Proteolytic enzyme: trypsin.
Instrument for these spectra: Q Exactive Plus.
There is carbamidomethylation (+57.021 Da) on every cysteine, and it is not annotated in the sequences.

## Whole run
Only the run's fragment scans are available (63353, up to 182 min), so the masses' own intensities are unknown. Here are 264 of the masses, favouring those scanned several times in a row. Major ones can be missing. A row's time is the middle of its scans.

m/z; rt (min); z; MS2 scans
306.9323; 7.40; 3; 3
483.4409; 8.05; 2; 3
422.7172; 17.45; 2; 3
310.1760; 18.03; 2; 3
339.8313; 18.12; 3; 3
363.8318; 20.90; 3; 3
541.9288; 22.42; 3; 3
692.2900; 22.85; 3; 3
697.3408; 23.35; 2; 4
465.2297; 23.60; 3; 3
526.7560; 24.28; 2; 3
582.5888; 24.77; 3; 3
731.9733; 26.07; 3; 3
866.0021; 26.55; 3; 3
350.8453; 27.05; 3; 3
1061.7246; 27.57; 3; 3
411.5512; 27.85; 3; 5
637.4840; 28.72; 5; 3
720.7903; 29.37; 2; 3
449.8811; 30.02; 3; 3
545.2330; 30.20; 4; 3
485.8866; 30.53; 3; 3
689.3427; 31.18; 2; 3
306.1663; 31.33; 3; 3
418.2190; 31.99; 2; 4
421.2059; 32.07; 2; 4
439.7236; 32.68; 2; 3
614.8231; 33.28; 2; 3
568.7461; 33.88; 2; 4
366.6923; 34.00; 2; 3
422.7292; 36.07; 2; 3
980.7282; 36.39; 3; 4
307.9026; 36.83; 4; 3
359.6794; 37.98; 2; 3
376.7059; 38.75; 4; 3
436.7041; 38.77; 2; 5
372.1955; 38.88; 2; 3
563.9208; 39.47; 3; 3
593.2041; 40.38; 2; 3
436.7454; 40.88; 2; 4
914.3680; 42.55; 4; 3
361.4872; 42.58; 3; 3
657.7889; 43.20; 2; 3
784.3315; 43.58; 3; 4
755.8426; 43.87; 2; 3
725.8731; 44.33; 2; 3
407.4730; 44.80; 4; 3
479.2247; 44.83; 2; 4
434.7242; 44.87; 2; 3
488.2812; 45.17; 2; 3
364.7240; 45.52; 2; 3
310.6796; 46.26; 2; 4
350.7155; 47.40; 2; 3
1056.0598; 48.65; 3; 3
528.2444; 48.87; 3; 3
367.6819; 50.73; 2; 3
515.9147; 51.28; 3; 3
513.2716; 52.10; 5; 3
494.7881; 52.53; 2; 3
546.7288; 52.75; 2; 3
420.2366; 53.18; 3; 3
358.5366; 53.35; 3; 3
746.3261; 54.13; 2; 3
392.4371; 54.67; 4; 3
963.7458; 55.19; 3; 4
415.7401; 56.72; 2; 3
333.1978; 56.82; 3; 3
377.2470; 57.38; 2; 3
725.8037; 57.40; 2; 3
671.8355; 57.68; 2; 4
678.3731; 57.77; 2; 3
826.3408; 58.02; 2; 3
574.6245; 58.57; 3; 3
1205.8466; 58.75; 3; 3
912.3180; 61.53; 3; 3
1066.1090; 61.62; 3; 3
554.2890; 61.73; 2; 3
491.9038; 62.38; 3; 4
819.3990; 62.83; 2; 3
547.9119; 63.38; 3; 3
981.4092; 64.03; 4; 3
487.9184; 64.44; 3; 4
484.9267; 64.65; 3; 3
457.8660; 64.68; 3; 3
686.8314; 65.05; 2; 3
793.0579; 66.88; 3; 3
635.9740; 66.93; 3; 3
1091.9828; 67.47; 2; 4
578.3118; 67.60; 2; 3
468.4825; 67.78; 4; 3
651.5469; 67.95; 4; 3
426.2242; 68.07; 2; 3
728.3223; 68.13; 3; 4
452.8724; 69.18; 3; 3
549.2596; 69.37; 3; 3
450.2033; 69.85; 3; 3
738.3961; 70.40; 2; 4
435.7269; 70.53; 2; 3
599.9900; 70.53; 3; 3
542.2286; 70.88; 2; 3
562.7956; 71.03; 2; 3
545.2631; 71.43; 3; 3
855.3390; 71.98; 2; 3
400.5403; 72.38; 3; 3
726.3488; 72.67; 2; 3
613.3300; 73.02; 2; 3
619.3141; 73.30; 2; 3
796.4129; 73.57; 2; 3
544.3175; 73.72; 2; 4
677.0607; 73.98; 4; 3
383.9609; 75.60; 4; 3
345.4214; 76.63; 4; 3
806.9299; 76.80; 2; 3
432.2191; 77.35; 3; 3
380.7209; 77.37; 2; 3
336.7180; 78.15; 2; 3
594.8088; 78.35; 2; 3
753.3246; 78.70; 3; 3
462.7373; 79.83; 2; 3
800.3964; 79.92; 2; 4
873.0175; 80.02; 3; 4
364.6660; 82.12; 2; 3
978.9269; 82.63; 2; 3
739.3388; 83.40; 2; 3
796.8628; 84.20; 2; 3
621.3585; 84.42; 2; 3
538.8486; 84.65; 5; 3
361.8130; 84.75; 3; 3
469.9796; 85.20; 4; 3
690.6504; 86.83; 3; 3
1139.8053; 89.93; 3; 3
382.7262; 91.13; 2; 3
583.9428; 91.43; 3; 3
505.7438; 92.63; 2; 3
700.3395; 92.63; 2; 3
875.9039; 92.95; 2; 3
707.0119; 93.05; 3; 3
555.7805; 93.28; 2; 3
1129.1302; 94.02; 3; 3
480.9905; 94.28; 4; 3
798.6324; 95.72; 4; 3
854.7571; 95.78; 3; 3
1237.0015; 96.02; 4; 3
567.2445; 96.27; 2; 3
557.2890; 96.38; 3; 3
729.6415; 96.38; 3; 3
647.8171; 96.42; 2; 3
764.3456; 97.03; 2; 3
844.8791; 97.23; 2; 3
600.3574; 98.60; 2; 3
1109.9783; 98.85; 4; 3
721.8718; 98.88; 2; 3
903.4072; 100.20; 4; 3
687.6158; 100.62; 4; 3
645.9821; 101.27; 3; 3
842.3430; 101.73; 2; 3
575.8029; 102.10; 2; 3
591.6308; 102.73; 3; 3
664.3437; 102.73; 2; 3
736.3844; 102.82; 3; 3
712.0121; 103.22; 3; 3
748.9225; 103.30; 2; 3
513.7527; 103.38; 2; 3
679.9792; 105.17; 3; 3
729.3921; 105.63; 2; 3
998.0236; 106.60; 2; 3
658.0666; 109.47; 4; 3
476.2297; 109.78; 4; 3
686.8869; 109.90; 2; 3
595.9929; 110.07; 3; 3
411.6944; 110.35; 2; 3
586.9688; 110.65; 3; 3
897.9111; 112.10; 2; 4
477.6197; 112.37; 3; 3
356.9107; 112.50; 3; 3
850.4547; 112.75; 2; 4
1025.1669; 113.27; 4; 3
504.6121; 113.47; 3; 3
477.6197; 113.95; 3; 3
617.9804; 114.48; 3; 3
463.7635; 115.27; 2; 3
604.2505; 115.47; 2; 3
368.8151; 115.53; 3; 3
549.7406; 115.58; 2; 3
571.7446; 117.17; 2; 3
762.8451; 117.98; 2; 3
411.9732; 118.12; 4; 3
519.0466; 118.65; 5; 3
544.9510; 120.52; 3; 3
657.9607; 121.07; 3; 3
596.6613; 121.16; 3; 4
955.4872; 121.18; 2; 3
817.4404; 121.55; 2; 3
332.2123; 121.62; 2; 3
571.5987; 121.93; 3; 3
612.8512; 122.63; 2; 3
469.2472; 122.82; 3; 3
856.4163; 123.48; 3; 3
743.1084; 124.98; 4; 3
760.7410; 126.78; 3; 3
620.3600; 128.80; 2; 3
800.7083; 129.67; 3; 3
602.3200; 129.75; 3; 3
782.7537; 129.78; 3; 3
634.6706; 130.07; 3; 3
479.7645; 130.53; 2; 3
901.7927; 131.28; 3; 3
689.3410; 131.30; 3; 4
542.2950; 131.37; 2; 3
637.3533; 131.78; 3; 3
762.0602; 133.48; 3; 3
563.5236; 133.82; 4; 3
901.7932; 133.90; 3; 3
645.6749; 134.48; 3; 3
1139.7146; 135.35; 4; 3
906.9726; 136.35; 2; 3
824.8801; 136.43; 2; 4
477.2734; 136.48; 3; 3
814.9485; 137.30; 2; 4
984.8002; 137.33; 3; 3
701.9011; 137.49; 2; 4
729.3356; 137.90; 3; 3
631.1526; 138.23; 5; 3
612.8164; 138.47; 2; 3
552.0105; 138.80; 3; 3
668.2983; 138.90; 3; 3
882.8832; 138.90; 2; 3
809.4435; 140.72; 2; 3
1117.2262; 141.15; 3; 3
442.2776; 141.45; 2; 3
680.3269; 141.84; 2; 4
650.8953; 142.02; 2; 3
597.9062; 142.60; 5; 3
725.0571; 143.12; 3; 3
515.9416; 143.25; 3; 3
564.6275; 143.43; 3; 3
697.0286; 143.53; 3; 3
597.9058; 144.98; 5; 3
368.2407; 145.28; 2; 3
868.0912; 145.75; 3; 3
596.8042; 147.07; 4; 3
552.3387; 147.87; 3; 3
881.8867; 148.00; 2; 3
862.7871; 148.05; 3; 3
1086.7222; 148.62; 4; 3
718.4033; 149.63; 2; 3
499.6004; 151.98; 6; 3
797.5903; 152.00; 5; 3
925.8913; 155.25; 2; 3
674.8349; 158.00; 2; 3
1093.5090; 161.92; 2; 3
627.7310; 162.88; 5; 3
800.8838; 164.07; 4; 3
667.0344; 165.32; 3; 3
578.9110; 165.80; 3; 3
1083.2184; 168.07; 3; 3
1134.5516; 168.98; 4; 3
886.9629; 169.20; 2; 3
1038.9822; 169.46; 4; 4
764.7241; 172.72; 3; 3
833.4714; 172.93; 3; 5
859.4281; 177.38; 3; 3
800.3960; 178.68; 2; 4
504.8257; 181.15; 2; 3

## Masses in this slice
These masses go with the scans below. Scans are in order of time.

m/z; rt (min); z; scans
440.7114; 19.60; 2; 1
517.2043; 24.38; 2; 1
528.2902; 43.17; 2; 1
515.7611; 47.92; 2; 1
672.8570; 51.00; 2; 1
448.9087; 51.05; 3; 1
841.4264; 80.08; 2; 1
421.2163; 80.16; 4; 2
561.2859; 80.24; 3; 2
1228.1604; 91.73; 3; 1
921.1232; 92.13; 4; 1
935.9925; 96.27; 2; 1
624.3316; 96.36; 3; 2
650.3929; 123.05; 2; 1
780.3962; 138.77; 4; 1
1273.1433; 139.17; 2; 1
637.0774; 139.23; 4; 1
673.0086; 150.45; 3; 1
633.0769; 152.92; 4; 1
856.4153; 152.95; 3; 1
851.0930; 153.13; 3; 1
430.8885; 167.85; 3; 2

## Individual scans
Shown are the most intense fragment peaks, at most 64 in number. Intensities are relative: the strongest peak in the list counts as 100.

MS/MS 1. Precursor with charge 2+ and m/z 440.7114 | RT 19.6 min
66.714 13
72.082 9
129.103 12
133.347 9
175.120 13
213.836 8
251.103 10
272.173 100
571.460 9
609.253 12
Annotated peaks: y_1 +R at 175.12, y_2 +P at 272.17, b_5 at 609.25
Putative IDs: {"CGIMFPR": 0.30}

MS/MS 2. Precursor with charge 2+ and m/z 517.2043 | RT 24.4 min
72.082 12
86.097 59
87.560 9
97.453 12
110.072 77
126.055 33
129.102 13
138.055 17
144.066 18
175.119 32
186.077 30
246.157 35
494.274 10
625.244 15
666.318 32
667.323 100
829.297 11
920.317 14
Annotated peaks: no assignments
Putative IDs: no peptide assigned

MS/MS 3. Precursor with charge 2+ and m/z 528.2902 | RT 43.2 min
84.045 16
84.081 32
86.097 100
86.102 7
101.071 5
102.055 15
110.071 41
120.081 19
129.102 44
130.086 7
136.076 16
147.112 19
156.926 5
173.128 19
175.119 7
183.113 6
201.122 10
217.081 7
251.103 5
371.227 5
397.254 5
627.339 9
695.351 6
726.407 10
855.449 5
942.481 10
Annotated peaks: y_1 +K at 147.11, y_3 +HL at 397.25, y_5 +TE at 627.34, y_6 +V at 726.41, y_7 +E at 855.45, y_8 +S at 942.48, b_2 +LS at 201.12, y_1-H2O at 129.10, y_1-NH3 at 130.09, b_2-H2O at 183.11, a_2 at 173.13, internal SE at 217.08, E-H2O immonium at 84.05, K-NH3 immonium at 84.08, L/I immonium at 86.10, E immonium at 102.06, H immonium at 110.07
Putative IDs: {"LSEVTEHLK": 0.99}

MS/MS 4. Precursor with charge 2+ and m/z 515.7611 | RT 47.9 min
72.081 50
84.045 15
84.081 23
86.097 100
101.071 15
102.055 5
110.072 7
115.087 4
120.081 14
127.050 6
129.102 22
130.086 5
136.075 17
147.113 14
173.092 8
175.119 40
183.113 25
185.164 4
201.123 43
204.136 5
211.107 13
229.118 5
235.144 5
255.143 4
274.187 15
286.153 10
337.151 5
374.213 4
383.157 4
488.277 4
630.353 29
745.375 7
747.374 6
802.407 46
Annotated peaks: y_1 +R at 175.12, y_2 +V at 274.19, y_5 +INE at 630.35, y_6 +D at 745.38, y_7 +G at 802.41, b_2 +EV at 229.12, b_2-H2O at 211.11, b_4-H2O at 383.16, a_1 at 102.06, a_2 at 201.12, V immonium at 72.08, E-H2O immonium at 84.05, L/I immonium at 86.10
Putative IDs: {"EVGDINEVR": 0.85}

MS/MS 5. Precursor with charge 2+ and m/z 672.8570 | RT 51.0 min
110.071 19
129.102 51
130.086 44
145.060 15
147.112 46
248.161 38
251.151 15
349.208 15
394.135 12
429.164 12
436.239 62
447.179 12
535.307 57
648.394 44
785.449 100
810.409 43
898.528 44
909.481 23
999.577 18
Annotated peaks: y_1 +K at 147.11, y_2 +T at 248.16, y_3 +T at 349.21, y_4 +S at 436.24, y_5 +V at 535.31, y_6 +L at 648.39, y_7 +H at 785.45, y_8 +L at 898.53, y_9 +T at 999.58, b_2 +SG at 145.06, b_5 +SNT at 447.18, b_8 +LHL at 810.41, b_9 +V at 909.48, y_1-H2O at 129.10, y_1-NH3 at 130.09, b_5-H2O at 429.16, internal LH at 251.15, H immonium at 110.07
Putative IDs: {"SGSNTLHLVSTTK": 0.99}

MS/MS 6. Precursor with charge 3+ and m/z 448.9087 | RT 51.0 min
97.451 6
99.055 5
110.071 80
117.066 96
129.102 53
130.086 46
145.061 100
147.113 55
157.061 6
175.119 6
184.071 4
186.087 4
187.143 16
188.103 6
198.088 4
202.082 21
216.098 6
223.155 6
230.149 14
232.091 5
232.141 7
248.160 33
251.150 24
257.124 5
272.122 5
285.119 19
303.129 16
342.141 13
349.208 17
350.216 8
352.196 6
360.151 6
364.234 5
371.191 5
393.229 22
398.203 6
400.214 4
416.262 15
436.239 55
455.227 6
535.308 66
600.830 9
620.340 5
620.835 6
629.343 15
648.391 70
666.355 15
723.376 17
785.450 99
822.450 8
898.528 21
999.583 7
Same neutral mass as scan 5, at another charge and at about the same time. The peaks in common include scan 5's y_2, y_3, y_4, y_5, y_6, y_7, y_8 and y_9.
Annotated peaks: y_1 +K at 147.11, y_2 +T at 248.16, y_3 +T at 349.21, y_4 +S at 436.24, y_5 +V at 535.31, y_6 +L at 648.39, y_7 +H at 785.45, y_7 2+ at 393.23, y_8 +L at 898.53, y_9 +T at 999.58, y_11 2+ +SN at 600.83, y_12 2+ +G at 629.34, b_2 +SG at 145.06, b_3 +S at 232.09, y_1-H2O at 129.10, y_1-NH3 at 130.09, y_2-H2O at 230.15, y_12-H2O 2+ at 620.34, y_12-NH3 2+ at 620.84, a_2 at 117.07, internal SN-H2O at 184.07, internal NT-CO at 188.10, internal NT-H2O at 198.09, internal SN at 202.08, internal NT at 216.10, internal LH-CO at 223.16, internal LH at 251.15, internal SNT-H2O at 285.12, internal SNT at 303.13, internal HLV at 350.22, internal TLH at 352.20, internal GSNT at 360.15, internal LHL at 364.23, H immonium at 110.07
Putative IDs: {"SGSNTLHLVSTTK": 0.99}

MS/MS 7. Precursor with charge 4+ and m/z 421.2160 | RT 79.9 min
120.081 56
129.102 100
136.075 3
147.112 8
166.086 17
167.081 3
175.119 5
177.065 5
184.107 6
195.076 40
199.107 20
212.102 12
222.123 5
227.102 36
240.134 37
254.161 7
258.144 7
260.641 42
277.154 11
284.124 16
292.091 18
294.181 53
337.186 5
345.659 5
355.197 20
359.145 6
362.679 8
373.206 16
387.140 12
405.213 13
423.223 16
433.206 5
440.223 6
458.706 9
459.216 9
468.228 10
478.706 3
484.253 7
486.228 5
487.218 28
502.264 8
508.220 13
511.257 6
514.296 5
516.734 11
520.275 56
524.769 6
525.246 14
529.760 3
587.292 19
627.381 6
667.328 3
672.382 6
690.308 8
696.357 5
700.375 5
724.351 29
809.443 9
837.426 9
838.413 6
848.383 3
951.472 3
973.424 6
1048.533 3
Annotated peaks: y_1 +F at 166.09, y_2 +K at 294.18, y_3 +E at 423.22, y_4 +P at 520.28, y_4 2+ at 260.64, b_2 +NP at 212.10, b_9 2+ at 525.25, y_2-NH3 at 277.15, y_3-H2O at 405.21, y_4-H2O at 502.26, b_2-NH3 at 195.08, b_9-NH3 2+ at 516.73, a_2 at 184.11, internal PEG at 284.12, internal PEK-H2O at 337.19, internal PEK at 355.20, internal RPEG at 440.22, F immonium at 120.08
Putative IDs: {"NPNHFRPEGLPEKF": 0.90}

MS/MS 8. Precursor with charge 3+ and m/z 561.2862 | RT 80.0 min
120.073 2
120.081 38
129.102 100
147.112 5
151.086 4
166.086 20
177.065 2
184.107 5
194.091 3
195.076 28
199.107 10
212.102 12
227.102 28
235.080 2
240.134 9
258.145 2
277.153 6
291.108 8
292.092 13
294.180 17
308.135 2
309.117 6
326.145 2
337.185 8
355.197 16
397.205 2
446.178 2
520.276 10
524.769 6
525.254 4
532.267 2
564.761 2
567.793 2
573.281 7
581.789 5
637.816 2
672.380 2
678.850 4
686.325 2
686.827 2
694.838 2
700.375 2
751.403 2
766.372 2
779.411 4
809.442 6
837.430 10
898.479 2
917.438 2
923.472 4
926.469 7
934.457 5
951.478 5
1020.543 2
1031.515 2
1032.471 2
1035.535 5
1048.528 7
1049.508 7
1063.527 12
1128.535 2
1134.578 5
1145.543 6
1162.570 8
Same neutral mass as scan 7, at another charge and at about the same time. Shared peaks include that scan's b_2, y_1, y_2 and y_4.
Annotated peaks: y_1 +F at 166.09, y_2 +K at 294.18, y_4 +PE at 520.28, y_11 2+ at 678.85, b_2 +NP at 212.10, b_3 +N at 326.15, b_6 +HFR at 766.37, b_10 at 1162.57, b_10 2+ at 581.79, b_12 2+ +PE at 694.84, y_2-NH3 at 277.15, b_2-H2O at 194.09, b_2-NH3 at 195.08, b_3-H2O at 308.14, b_3-NH3 at 309.12, b_4-NH3 at 446.18, b_9-NH3 at 1032.47, b_10-NH3 at 1145.54, b_10-NH3 2+ at 573.28, b_12-NH3 2+ at 686.33, a_2 at 184.11, a_10 at 1134.58, internal PE-CO at 199.11, internal PE at 227.10, internal EK-H2O at 240.13, internal EK at 258.15, internal PEK-H2O at 337.19, internal PEK at 355.20, internal PEGL at 397.21, F immonium at 120.08, b_12-NH3 2+ iso1 at 686.83
Putative IDs: {"NPNHFRPEGLPEKF": 0.99}

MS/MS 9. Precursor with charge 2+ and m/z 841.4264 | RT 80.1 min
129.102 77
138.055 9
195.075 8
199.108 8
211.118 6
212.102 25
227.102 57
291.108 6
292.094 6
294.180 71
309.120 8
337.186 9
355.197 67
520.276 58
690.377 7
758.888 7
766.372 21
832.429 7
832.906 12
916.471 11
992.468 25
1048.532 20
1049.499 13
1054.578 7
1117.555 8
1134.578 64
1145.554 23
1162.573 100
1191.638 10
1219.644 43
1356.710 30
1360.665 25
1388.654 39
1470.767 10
Same neutral mass as scan 8, in a different charge state and at about the same time. Shared peaks include that scan's b_2, b_6, b_10, y_2 and y_4.
Annotated peaks: y_2 +KF at 294.18, y_4 +PE at 520.28, y_6 +GL at 690.38, y_8 +PE at 916.47, y_10 +FR at 1219.64, y_11 +H at 1356.71, y_12 +N at 1470.77, b_2 +NP at 212.10, b_6 at 766.37, b_8 +PE at 992.47, b_9 +G at 1049.50, b_10 +L at 1162.57, b_12 +PE at 1388.65, b_13 2+ +K at 758.89, y_9-H2O at 1054.58, b_2-NH3 at 195.08, b_3-NH3 at 309.12, b_10-NH3 at 1145.55, a_10 at 1134.58, a_12 at 1360.67, precursor-H2O 2+ at 832.43, precursor-NH3 2+ at 832.91, internal PE-CO at 199.11, internal PE at 227.10, internal PEK-H2O at 337.19, internal PEK at 355.20
Putative IDs: {"NPNHFRPEGLPEKF": 0.99}

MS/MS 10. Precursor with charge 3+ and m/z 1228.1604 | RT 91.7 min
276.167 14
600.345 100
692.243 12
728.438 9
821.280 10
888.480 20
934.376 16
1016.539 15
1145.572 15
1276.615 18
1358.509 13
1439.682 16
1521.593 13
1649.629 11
Annotated peaks: y_2 +TR at 276.17, y_5 +PQV at 600.35, y_6 +K at 728.44, y_7 +C at 888.48, y_8 +Q at 1016.54, y_9 +E at 1145.57, y_10 +M at 1276.62, y_11 +Y at 1439.68, b_5 at 692.24, b_6 +E at 821.28, b_7 +L at 934.38, b_10 +CTY at 1358.51, b_11 +Y at 1521.59, b_12 +Q at 1649.63
Putative IDs: {"KCQCDELCTYYQSCCADYMEQCKPQVTR with an M+1 precursor": 0.99}

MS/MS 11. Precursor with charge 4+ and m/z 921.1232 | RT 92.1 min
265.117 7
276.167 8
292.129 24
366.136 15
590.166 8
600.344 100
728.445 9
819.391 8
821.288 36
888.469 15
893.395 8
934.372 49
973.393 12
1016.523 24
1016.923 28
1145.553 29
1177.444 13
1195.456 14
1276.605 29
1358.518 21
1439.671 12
Annotated peaks: y_2 +TR at 276.17, y_5 +PQV at 600.34, y_6 +K at 728.45, y_7 +C at 888.47, y_8 +Q at 1016.52, y_9 +E at 1145.55, y_10 +M at 1276.61, y_11 +Y at 1439.67, y_14 2+ +CAD at 893.40, y_15 2+ +C at 973.39, y_16 2+ +S at 1016.92, b_6 at 821.29, b_7 +L at 934.37, b_9 +CT at 1195.46, b_10 +Y at 1358.52, b_9-H2O at 1177.44, internal TY at 265.12, internal YQ at 292.13
Putative IDs: {"KCQCDELCTYYQSCCADYMEQCKPQVTR": 0.99}

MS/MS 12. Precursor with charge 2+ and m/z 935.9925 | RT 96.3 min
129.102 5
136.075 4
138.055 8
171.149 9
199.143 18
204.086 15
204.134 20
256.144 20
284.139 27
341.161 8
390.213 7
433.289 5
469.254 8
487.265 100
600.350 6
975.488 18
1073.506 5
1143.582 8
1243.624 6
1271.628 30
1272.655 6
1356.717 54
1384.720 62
Annotated peaks: y_2 +GK at 204.13, y_3 +W at 390.21, y_4 +P at 487.27, y_5 +I at 600.35, b_2 +VV at 199.14, b_8 at 975.49, b_10 +PA at 1143.58, b_11 +Q at 1271.63, b_12 +I at 1384.72, y_1-H2O at 129.10, y_4-H2O at 469.25, a_2 at 171.15, a_12 at 1356.72, internal PW-CO at 256.14, internal PW at 284.14, internal PWG at 341.16, Y immonium at 136.08
Putative IDs: {"VVVYNERDPAQIPWGK": 0.90}

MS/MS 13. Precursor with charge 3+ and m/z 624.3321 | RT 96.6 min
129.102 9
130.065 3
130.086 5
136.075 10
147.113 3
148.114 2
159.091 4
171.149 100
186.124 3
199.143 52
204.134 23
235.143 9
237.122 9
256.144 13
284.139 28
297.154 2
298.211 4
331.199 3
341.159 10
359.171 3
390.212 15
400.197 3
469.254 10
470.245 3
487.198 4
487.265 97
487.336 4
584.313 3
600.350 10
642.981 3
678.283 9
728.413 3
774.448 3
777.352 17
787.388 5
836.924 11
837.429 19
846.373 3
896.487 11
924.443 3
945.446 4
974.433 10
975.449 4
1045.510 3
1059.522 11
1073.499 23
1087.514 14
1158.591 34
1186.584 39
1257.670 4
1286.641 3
Same neutral mass as scan 12, at another charge and at about the same time. Shared peaks include scan 12's b_2, y_2, y_3, y_4 and y_5.
Annotated peaks: y_1 +K at 147.11, y_2 +G at 204.13, y_3 +W at 390.21, y_4 +P at 487.27, y_5 +I at 600.35, y_6 +Q at 728.41, y_8 +PA at 896.49, y_10 2+ +RD at 584.31, y_13 2+ +YNE at 787.39, y_14 2+ +V at 836.92, b_2 +VV at 199.14, b_3 +V at 298.21, y_1-H2O at 129.10, y_1-NH3 at 130.09, y_2-H2O at 186.12, y_4-H2O at 469.25, a_2 at 171.15, internal PW-CO at 256.14, internal PW at 284.14, internal PAQ at 297.15, internal PWG at 341.16, Y immonium at 136.08, W immonium at 159.09, y_14 2+ iso1 at 837.43
Putative IDs: {"VVVYNERDPAQIPWGK": 0.99}

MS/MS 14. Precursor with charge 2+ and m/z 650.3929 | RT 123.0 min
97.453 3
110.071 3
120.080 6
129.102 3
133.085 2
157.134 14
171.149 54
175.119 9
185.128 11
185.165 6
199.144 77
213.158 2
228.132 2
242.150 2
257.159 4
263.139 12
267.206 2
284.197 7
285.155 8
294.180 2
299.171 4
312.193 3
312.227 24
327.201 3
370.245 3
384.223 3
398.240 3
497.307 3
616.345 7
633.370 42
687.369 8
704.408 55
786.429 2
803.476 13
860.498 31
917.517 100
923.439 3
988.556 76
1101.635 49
Annotated peaks: y_1 +R at 175.12, y_5 at 633.37, y_6 +A at 704.41, y_7 +V at 803.48, y_8 +G at 860.50, y_9 +G at 917.52, y_10 +A at 988.56, y_11 +L at 1101.64, b_2 +VV at 199.14, b_3 +L at 312.23, b_6 +AGG at 497.31, y_5-NH3 at 616.35, a_2 at 171.15, internal LA-CO at 157.13, internal LA at 185.13, internal VL-CO at 185.17, internal VL at 213.16, internal GVA at 228.13, internal LAG at 242.15, internal VLA at 284.20, internal AGGV at 285.16, internal PTL-H2O at 294.18, internal LAGG at 299.17, internal PTL at 312.19, F immonium at 120.08
Putative IDs: {"VVLAGGVAPTLFR": 0.99}

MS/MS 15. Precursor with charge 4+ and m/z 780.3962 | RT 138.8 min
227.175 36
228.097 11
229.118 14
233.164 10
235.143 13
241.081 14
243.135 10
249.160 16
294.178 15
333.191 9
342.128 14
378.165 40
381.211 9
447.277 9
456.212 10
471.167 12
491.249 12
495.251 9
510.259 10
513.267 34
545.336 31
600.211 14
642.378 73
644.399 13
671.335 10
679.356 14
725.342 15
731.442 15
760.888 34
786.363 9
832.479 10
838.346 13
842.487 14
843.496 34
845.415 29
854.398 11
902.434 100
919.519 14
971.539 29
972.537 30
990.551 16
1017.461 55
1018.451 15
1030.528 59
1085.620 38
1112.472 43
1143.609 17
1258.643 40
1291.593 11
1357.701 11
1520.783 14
Annotated peaks: y_3 +FSK at 381.21, y_4 +E at 510.26, y_7 +PTH at 845.42, y_8 +G at 902.43, y_9 +K at 1030.53, y_10 +I at 1143.61, y_11 +D at 1258.64, y_12 +V at 1357.70, y_12 2+ at 679.36, y_13 +Y at 1520.78, y_13 2+ at 760.89, b_2 +II at 227.18, internal PDE at 342.13, internal YVD at 378.17, internal PDEE at 471.17, internal LYVD at 491.25, internal PTLNS at 513.27, internal PDEEE at 600.21
Putative IDs: {"IIPTLNSPDEEEFLYVDIKGPTHEFSK": 0.90}

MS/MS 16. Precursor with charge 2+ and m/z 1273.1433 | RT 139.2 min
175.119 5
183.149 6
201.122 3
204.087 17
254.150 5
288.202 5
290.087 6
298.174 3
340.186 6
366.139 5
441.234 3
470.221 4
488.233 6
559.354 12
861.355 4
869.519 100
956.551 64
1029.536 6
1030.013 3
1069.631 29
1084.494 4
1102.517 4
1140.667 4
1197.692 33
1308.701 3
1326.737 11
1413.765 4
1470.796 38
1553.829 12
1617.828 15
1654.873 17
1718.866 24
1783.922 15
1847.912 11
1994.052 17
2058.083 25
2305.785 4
Annotated peaks: y_1 +R at 175.12, y_2 +L at 288.20, y_5 +ASL at 559.35, y_9 at 869.52, y_10 +S at 956.55, y_11 +L at 1069.63, y_12 +A at 1140.67, y_13 +G at 1197.69, y_14 +E at 1326.74, y_15 +S at 1413.77, y_16 +G at 1470.80, y_17 +M(ox) at 1617.83, y_18 +T at 1718.87, y_19 +E at 1847.91, y_21 2+ +PL at 1029.54, b_2 +VT at 201.12, b_5 +ASE at 488.23, y_17-CH4SO at 1553.83, y_18-CH4SO at 1654.87, y_19-CH4SO at 1783.92, y_21-CH4SO at 1994.05, b_3-H2O at 254.15, b_5-H2O at 470.22, internal LSP at 298.17, internal EPL at 340.19, internal PLET at 441.23
Putative IDs: {"VTASEPLETM(ox)GSEGALSPGGVASLLR": 0.99}

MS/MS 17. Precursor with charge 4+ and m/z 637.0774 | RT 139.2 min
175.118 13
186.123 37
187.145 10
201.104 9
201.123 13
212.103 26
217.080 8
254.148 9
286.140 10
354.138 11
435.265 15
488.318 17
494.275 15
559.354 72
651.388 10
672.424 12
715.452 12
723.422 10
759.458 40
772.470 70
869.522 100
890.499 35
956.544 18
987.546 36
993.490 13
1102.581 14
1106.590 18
Same neutral mass as scan 16, at another charge and at about the same time. The peaks in common include that scan's b_2, y_1, y_5, y_9 and y_10.
Annotated peaks: y_1 +R at 175.12, y_4 +SLL at 488.32, y_5 +A at 559.35, y_7 +GV at 715.45, y_8 +G at 772.47, y_9 +P at 869.52, y_9 2+ at 435.27, y_10 +S at 956.54, b_2 +VT at 201.12, b_3-H2O at 254.15, internal PGG at 212.10, internal SE at 217.08
Putative IDs: {"VTASEPLETM(ox)GSEGALSPGGVASLLR": 0.90}
Likely also present: GIDPMSLDLLAK (2+, m/z 636.85): b_3 at 286.14, y_7 at 759.46, y_8 at 890.50, y_10 at 1102.58

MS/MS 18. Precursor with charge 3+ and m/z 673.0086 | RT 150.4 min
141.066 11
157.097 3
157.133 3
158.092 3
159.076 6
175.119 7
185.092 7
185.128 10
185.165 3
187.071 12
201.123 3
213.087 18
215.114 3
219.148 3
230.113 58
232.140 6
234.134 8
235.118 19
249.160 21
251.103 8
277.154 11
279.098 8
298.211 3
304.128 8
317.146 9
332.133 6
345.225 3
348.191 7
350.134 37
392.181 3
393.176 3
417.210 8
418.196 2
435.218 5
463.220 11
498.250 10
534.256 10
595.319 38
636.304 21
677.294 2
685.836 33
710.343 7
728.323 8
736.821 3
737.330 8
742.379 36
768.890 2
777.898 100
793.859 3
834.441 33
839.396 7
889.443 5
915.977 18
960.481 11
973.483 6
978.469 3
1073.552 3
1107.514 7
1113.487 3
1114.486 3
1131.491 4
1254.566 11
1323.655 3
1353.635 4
Annotated peaks: y_1 +R at 175.12, y_2 +G at 232.14, y_3 +L at 345.23, y_5 +SY at 595.32, y_6 +D at 710.34, y_7 +E at 839.40, y_8 2+ +R at 498.25, y_10 2+ +FE at 636.30, y_11 2+ +V at 685.84, y_12 2+ +L at 742.38, y_13 2+ +A at 777.90, y_14 2+ +L at 834.44, y_15 2+ +Y at 915.98, y_16 2+ +D at 973.48, b_2 +AD at 187.07, b_3 +Y at 350.13, b_4 +L at 463.22, b_5 +A at 534.26, y_1-NH3 at 158.09, y_2-NH3 at 215.11, y_8-NH3 at 978.47, y_9-NH3 at 1107.51, y_10-NH3 at 1254.57, y_11-NH3 at 1353.64, y_13-H2O 2+ at 768.89, a_2 at 159.08, internal LA-CO at 157.13, internal LA at 185.13, internal YL-CO at 249.16, internal SY at 251.10, internal YL at 277.15, internal DY at 279.10, internal LAL at 298.21, internal YLA at 348.19, internal DYL at 392.18
Putative IDs: {"ADYLALVFEREDSYLGR": 0.99}

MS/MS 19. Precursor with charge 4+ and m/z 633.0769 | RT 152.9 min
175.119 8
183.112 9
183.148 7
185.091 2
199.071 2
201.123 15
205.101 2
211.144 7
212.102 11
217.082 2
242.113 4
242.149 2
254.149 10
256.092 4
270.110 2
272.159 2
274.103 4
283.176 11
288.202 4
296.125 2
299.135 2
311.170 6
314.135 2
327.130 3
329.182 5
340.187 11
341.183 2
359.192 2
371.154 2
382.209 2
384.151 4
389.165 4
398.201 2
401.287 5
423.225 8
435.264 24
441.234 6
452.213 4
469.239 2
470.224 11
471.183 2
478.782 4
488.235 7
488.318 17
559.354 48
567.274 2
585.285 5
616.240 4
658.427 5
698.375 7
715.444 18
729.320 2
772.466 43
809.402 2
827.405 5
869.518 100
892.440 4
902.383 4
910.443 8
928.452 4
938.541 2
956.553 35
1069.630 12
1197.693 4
Against scan 16, the neutral mass is about 15.99 Da lighter. The peaks in common include scan 16's b_5, y_1, y_2, y_5, y_9, y_10, y_11 and y_13.
Annotated peaks: y_1 +R at 175.12, y_2 +L at 288.20, y_3 +L at 401.29, y_4 +S at 488.32, y_5 +A at 559.35, y_6 +V at 658.43, y_7 +G at 715.44, y_8 +G at 772.47, y_9 +P at 869.52, y_9 2+ at 435.26, y_10 +S at 956.55, y_10 2+ at 478.78, y_11 +L at 1069.63, y_13 +GA at 1197.69, b_2 +VT at 201.12, b_3 +A at 272.16, b_4 +S at 359.19, b_5 +E at 488.24, b_6 +P at 585.29, b_7 +L at 698.38, b_8 +E at 827.41, b_9 +T at 928.45, y_10-H2O at 938.54, b_2-H2O at 183.11, b_3-H2O at 254.15, b_4-H2O at 341.18, b_5-H2O at 470.22, b_6-H2O at 567.27, b_8-H2O at 809.40, b_9-H2O at 910.44, internal PL-CO at 183.15, internal SP at 185.09, internal SE-H2O at 199.07, internal PL at 211.14, internal PGG at 212.10, internal SE at 217.08, internal SPG at 242.11, internal GAL at 242.15, internal GSE-H2O at 256.09, internal GSE at 274.10, internal SEP-H2O at 296.13, internal SPGG at 299.14, internal PGGV at 311.17, internal SEP at 314.14, internal GALS at 329.18, internal EPL at 340.19, internal PGGVA at 382.21, internal TASE at 389.17, internal PLET at 441.23, internal PGGVAS at 469.24
Putative IDs: {"VTASEPLETMGSEGALSPGGVASLLR": 0.99}

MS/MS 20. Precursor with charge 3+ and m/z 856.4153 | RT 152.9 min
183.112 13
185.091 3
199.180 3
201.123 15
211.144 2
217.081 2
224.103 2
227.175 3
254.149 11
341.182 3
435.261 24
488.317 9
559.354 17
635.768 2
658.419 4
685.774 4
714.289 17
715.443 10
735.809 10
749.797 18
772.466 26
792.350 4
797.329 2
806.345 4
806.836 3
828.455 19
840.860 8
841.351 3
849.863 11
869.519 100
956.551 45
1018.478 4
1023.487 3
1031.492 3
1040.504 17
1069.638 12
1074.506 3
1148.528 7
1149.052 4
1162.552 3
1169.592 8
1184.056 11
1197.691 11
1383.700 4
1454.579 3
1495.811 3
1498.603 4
Annotated peaks: y_4 at 488.32, y_5 +A at 559.35, y_6 +V at 658.42, y_7 +G at 715.44, y_8 +G at 772.47, y_9 +P at 869.52, y_9 2+ at 435.26, y_10 +S at 956.55, y_11 +L at 1069.64, y_13 +GA at 1197.69, y_21 2+ at 1040.50, y_23 2+ +SE at 1148.53, y_24 2+ +A at 1184.06, b_2 +VT at 201.12, b_15 at 1498.60, y_21-H2O 2+ at 1031.49, b_2-H2O at 183.11, b_3-H2O at 254.15, b_4-H2O at 341.18, internal SP at 185.09, internal LL-CO at 199.18, internal PL at 211.14, internal SE at 217.08, internal LL at 227.18
Putative IDs: {"VTASEPLETMGSEGALSPGGVASLLR + a calcium ion in place of two protons (+37.947 Da) (site open)": 0.40}

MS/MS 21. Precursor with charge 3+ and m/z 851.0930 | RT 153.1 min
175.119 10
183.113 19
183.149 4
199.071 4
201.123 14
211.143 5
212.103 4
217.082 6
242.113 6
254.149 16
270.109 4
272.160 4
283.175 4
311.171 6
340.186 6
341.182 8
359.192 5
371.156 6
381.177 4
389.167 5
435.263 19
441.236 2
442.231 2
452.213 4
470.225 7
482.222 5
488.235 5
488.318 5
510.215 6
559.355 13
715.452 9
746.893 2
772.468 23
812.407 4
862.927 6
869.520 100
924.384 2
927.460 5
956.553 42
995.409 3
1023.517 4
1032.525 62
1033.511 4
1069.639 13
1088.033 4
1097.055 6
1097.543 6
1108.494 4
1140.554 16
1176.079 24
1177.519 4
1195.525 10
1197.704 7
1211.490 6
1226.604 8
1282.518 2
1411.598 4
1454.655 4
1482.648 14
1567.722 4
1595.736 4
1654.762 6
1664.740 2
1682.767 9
Compared with scan 19, this peptide measures about 21.98 Da heavier. Shared peaks include that scan's y_5, y_7, y_8, y_9, y_9 2+, y_10, y_11 and y_13.
Annotated peaks: y_1 +R at 175.12, y_4 +SLL at 488.32, y_5 +A at 559.36, y_7 +GV at 715.45, y_8 +G at 772.47, y_9 +P at 869.52, y_9 2+ at 435.26, y_10 +S at 956.55, y_11 +L at 1069.64, y_13 +GA at 1197.70, y_16 2+ +GSE(na) at 746.89, y_17 2+ +M at 812.41, y_18 2+ +T at 862.93, y_19 2+ +E at 927.46, y_21 2+ +PL at 1032.53, y_22 2+ +E at 1097.06, y_23 2+ +S at 1140.55, y_24 2+ +A at 1176.08, y_25 2+ +T at 1226.60, b_2 +VT at 201.12, b_3 +A at 272.16, b_4 +S at 359.19, b_5 +E at 488.24, b_14 at 1411.60, b_15 +A at 1482.65, b_16 +L at 1595.74, b_17 +S at 1682.77, y_21-H2O 2+ at 1023.52, y_22-H2O 2+ at 1088.03, b_2-H2O at 183.11, b_3-H2O at 254.15, b_4-H2O at 341.18, b_5-H2O at 470.23, b_17-H2O at 1664.74, a_16 at 1567.72, a_17 at 1654.76, internal PL-CO at 183.15, internal SE-H2O at 199.07, internal PL at 211.14, internal PGG at 212.10, internal SE at 217.08, internal SPG at 242.11, internal PGGV at 311.17, internal EPL at 340.19, internal TASE at 389.17, internal PLET at 441.24
Putative IDs: {"VTASEPLETMGSEGALSPGGVASLLR with a sodium ion in place of a proton (+21.982 Da); the site is not settled": 0.90}

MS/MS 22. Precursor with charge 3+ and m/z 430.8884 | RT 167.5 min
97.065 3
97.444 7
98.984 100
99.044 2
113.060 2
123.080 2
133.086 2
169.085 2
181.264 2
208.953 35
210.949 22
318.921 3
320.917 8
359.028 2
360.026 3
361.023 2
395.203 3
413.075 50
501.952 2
Annotated peaks: no assignments
Putative IDs: unknown

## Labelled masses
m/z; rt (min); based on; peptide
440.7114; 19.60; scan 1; CGIMFPR (only a guess)
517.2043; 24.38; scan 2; not assigned
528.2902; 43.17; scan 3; LSEVTEHLK
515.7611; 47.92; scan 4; EVGDINEVR
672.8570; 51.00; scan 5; SGSNTLHLVSTTK
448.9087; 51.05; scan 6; SGSNTLHLVSTTK
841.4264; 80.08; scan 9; NPNHFRPEGLPEKF
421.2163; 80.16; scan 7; NPNHFRPEGLPEKF
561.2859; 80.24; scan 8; NPNHFRPEGLPEKF
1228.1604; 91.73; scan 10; KCQCDELCTYYQSCCADYMEQCKPQVTR with an M+1 precursor
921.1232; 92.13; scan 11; KCQCDELCTYYQSCCADYMEQCKPQVTR
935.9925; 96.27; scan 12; VVVYNERDPAQIPWGK
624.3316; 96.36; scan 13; VVVYNERDPAQIPWGK
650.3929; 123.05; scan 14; VVLAGGVAPTLFR
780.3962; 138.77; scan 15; IIPTLNSPDEEEFLYVDIKGPTHEFSK
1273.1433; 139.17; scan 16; VTASEPLETM(ox)GSEGALSPGGVASLLR
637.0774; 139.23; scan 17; VTASEPLETM(ox)GSEGALSPGGVASLLR
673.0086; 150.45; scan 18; ADYLALVFEREDSYLGR
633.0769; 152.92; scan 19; VTASEPLETMGSEGALSPGGVASLLR
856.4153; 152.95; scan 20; VTASEPLETMGSEGALSPGGVASLLR plus a calcium ion in place of two protons (+37.947 Da), site not determined (only a guess)
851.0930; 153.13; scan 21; VTASEPLETMGSEGALSPGGVASLLR with a sodium ion in place of a proton (+21.982 Da); the site is not settled
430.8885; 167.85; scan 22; not assigned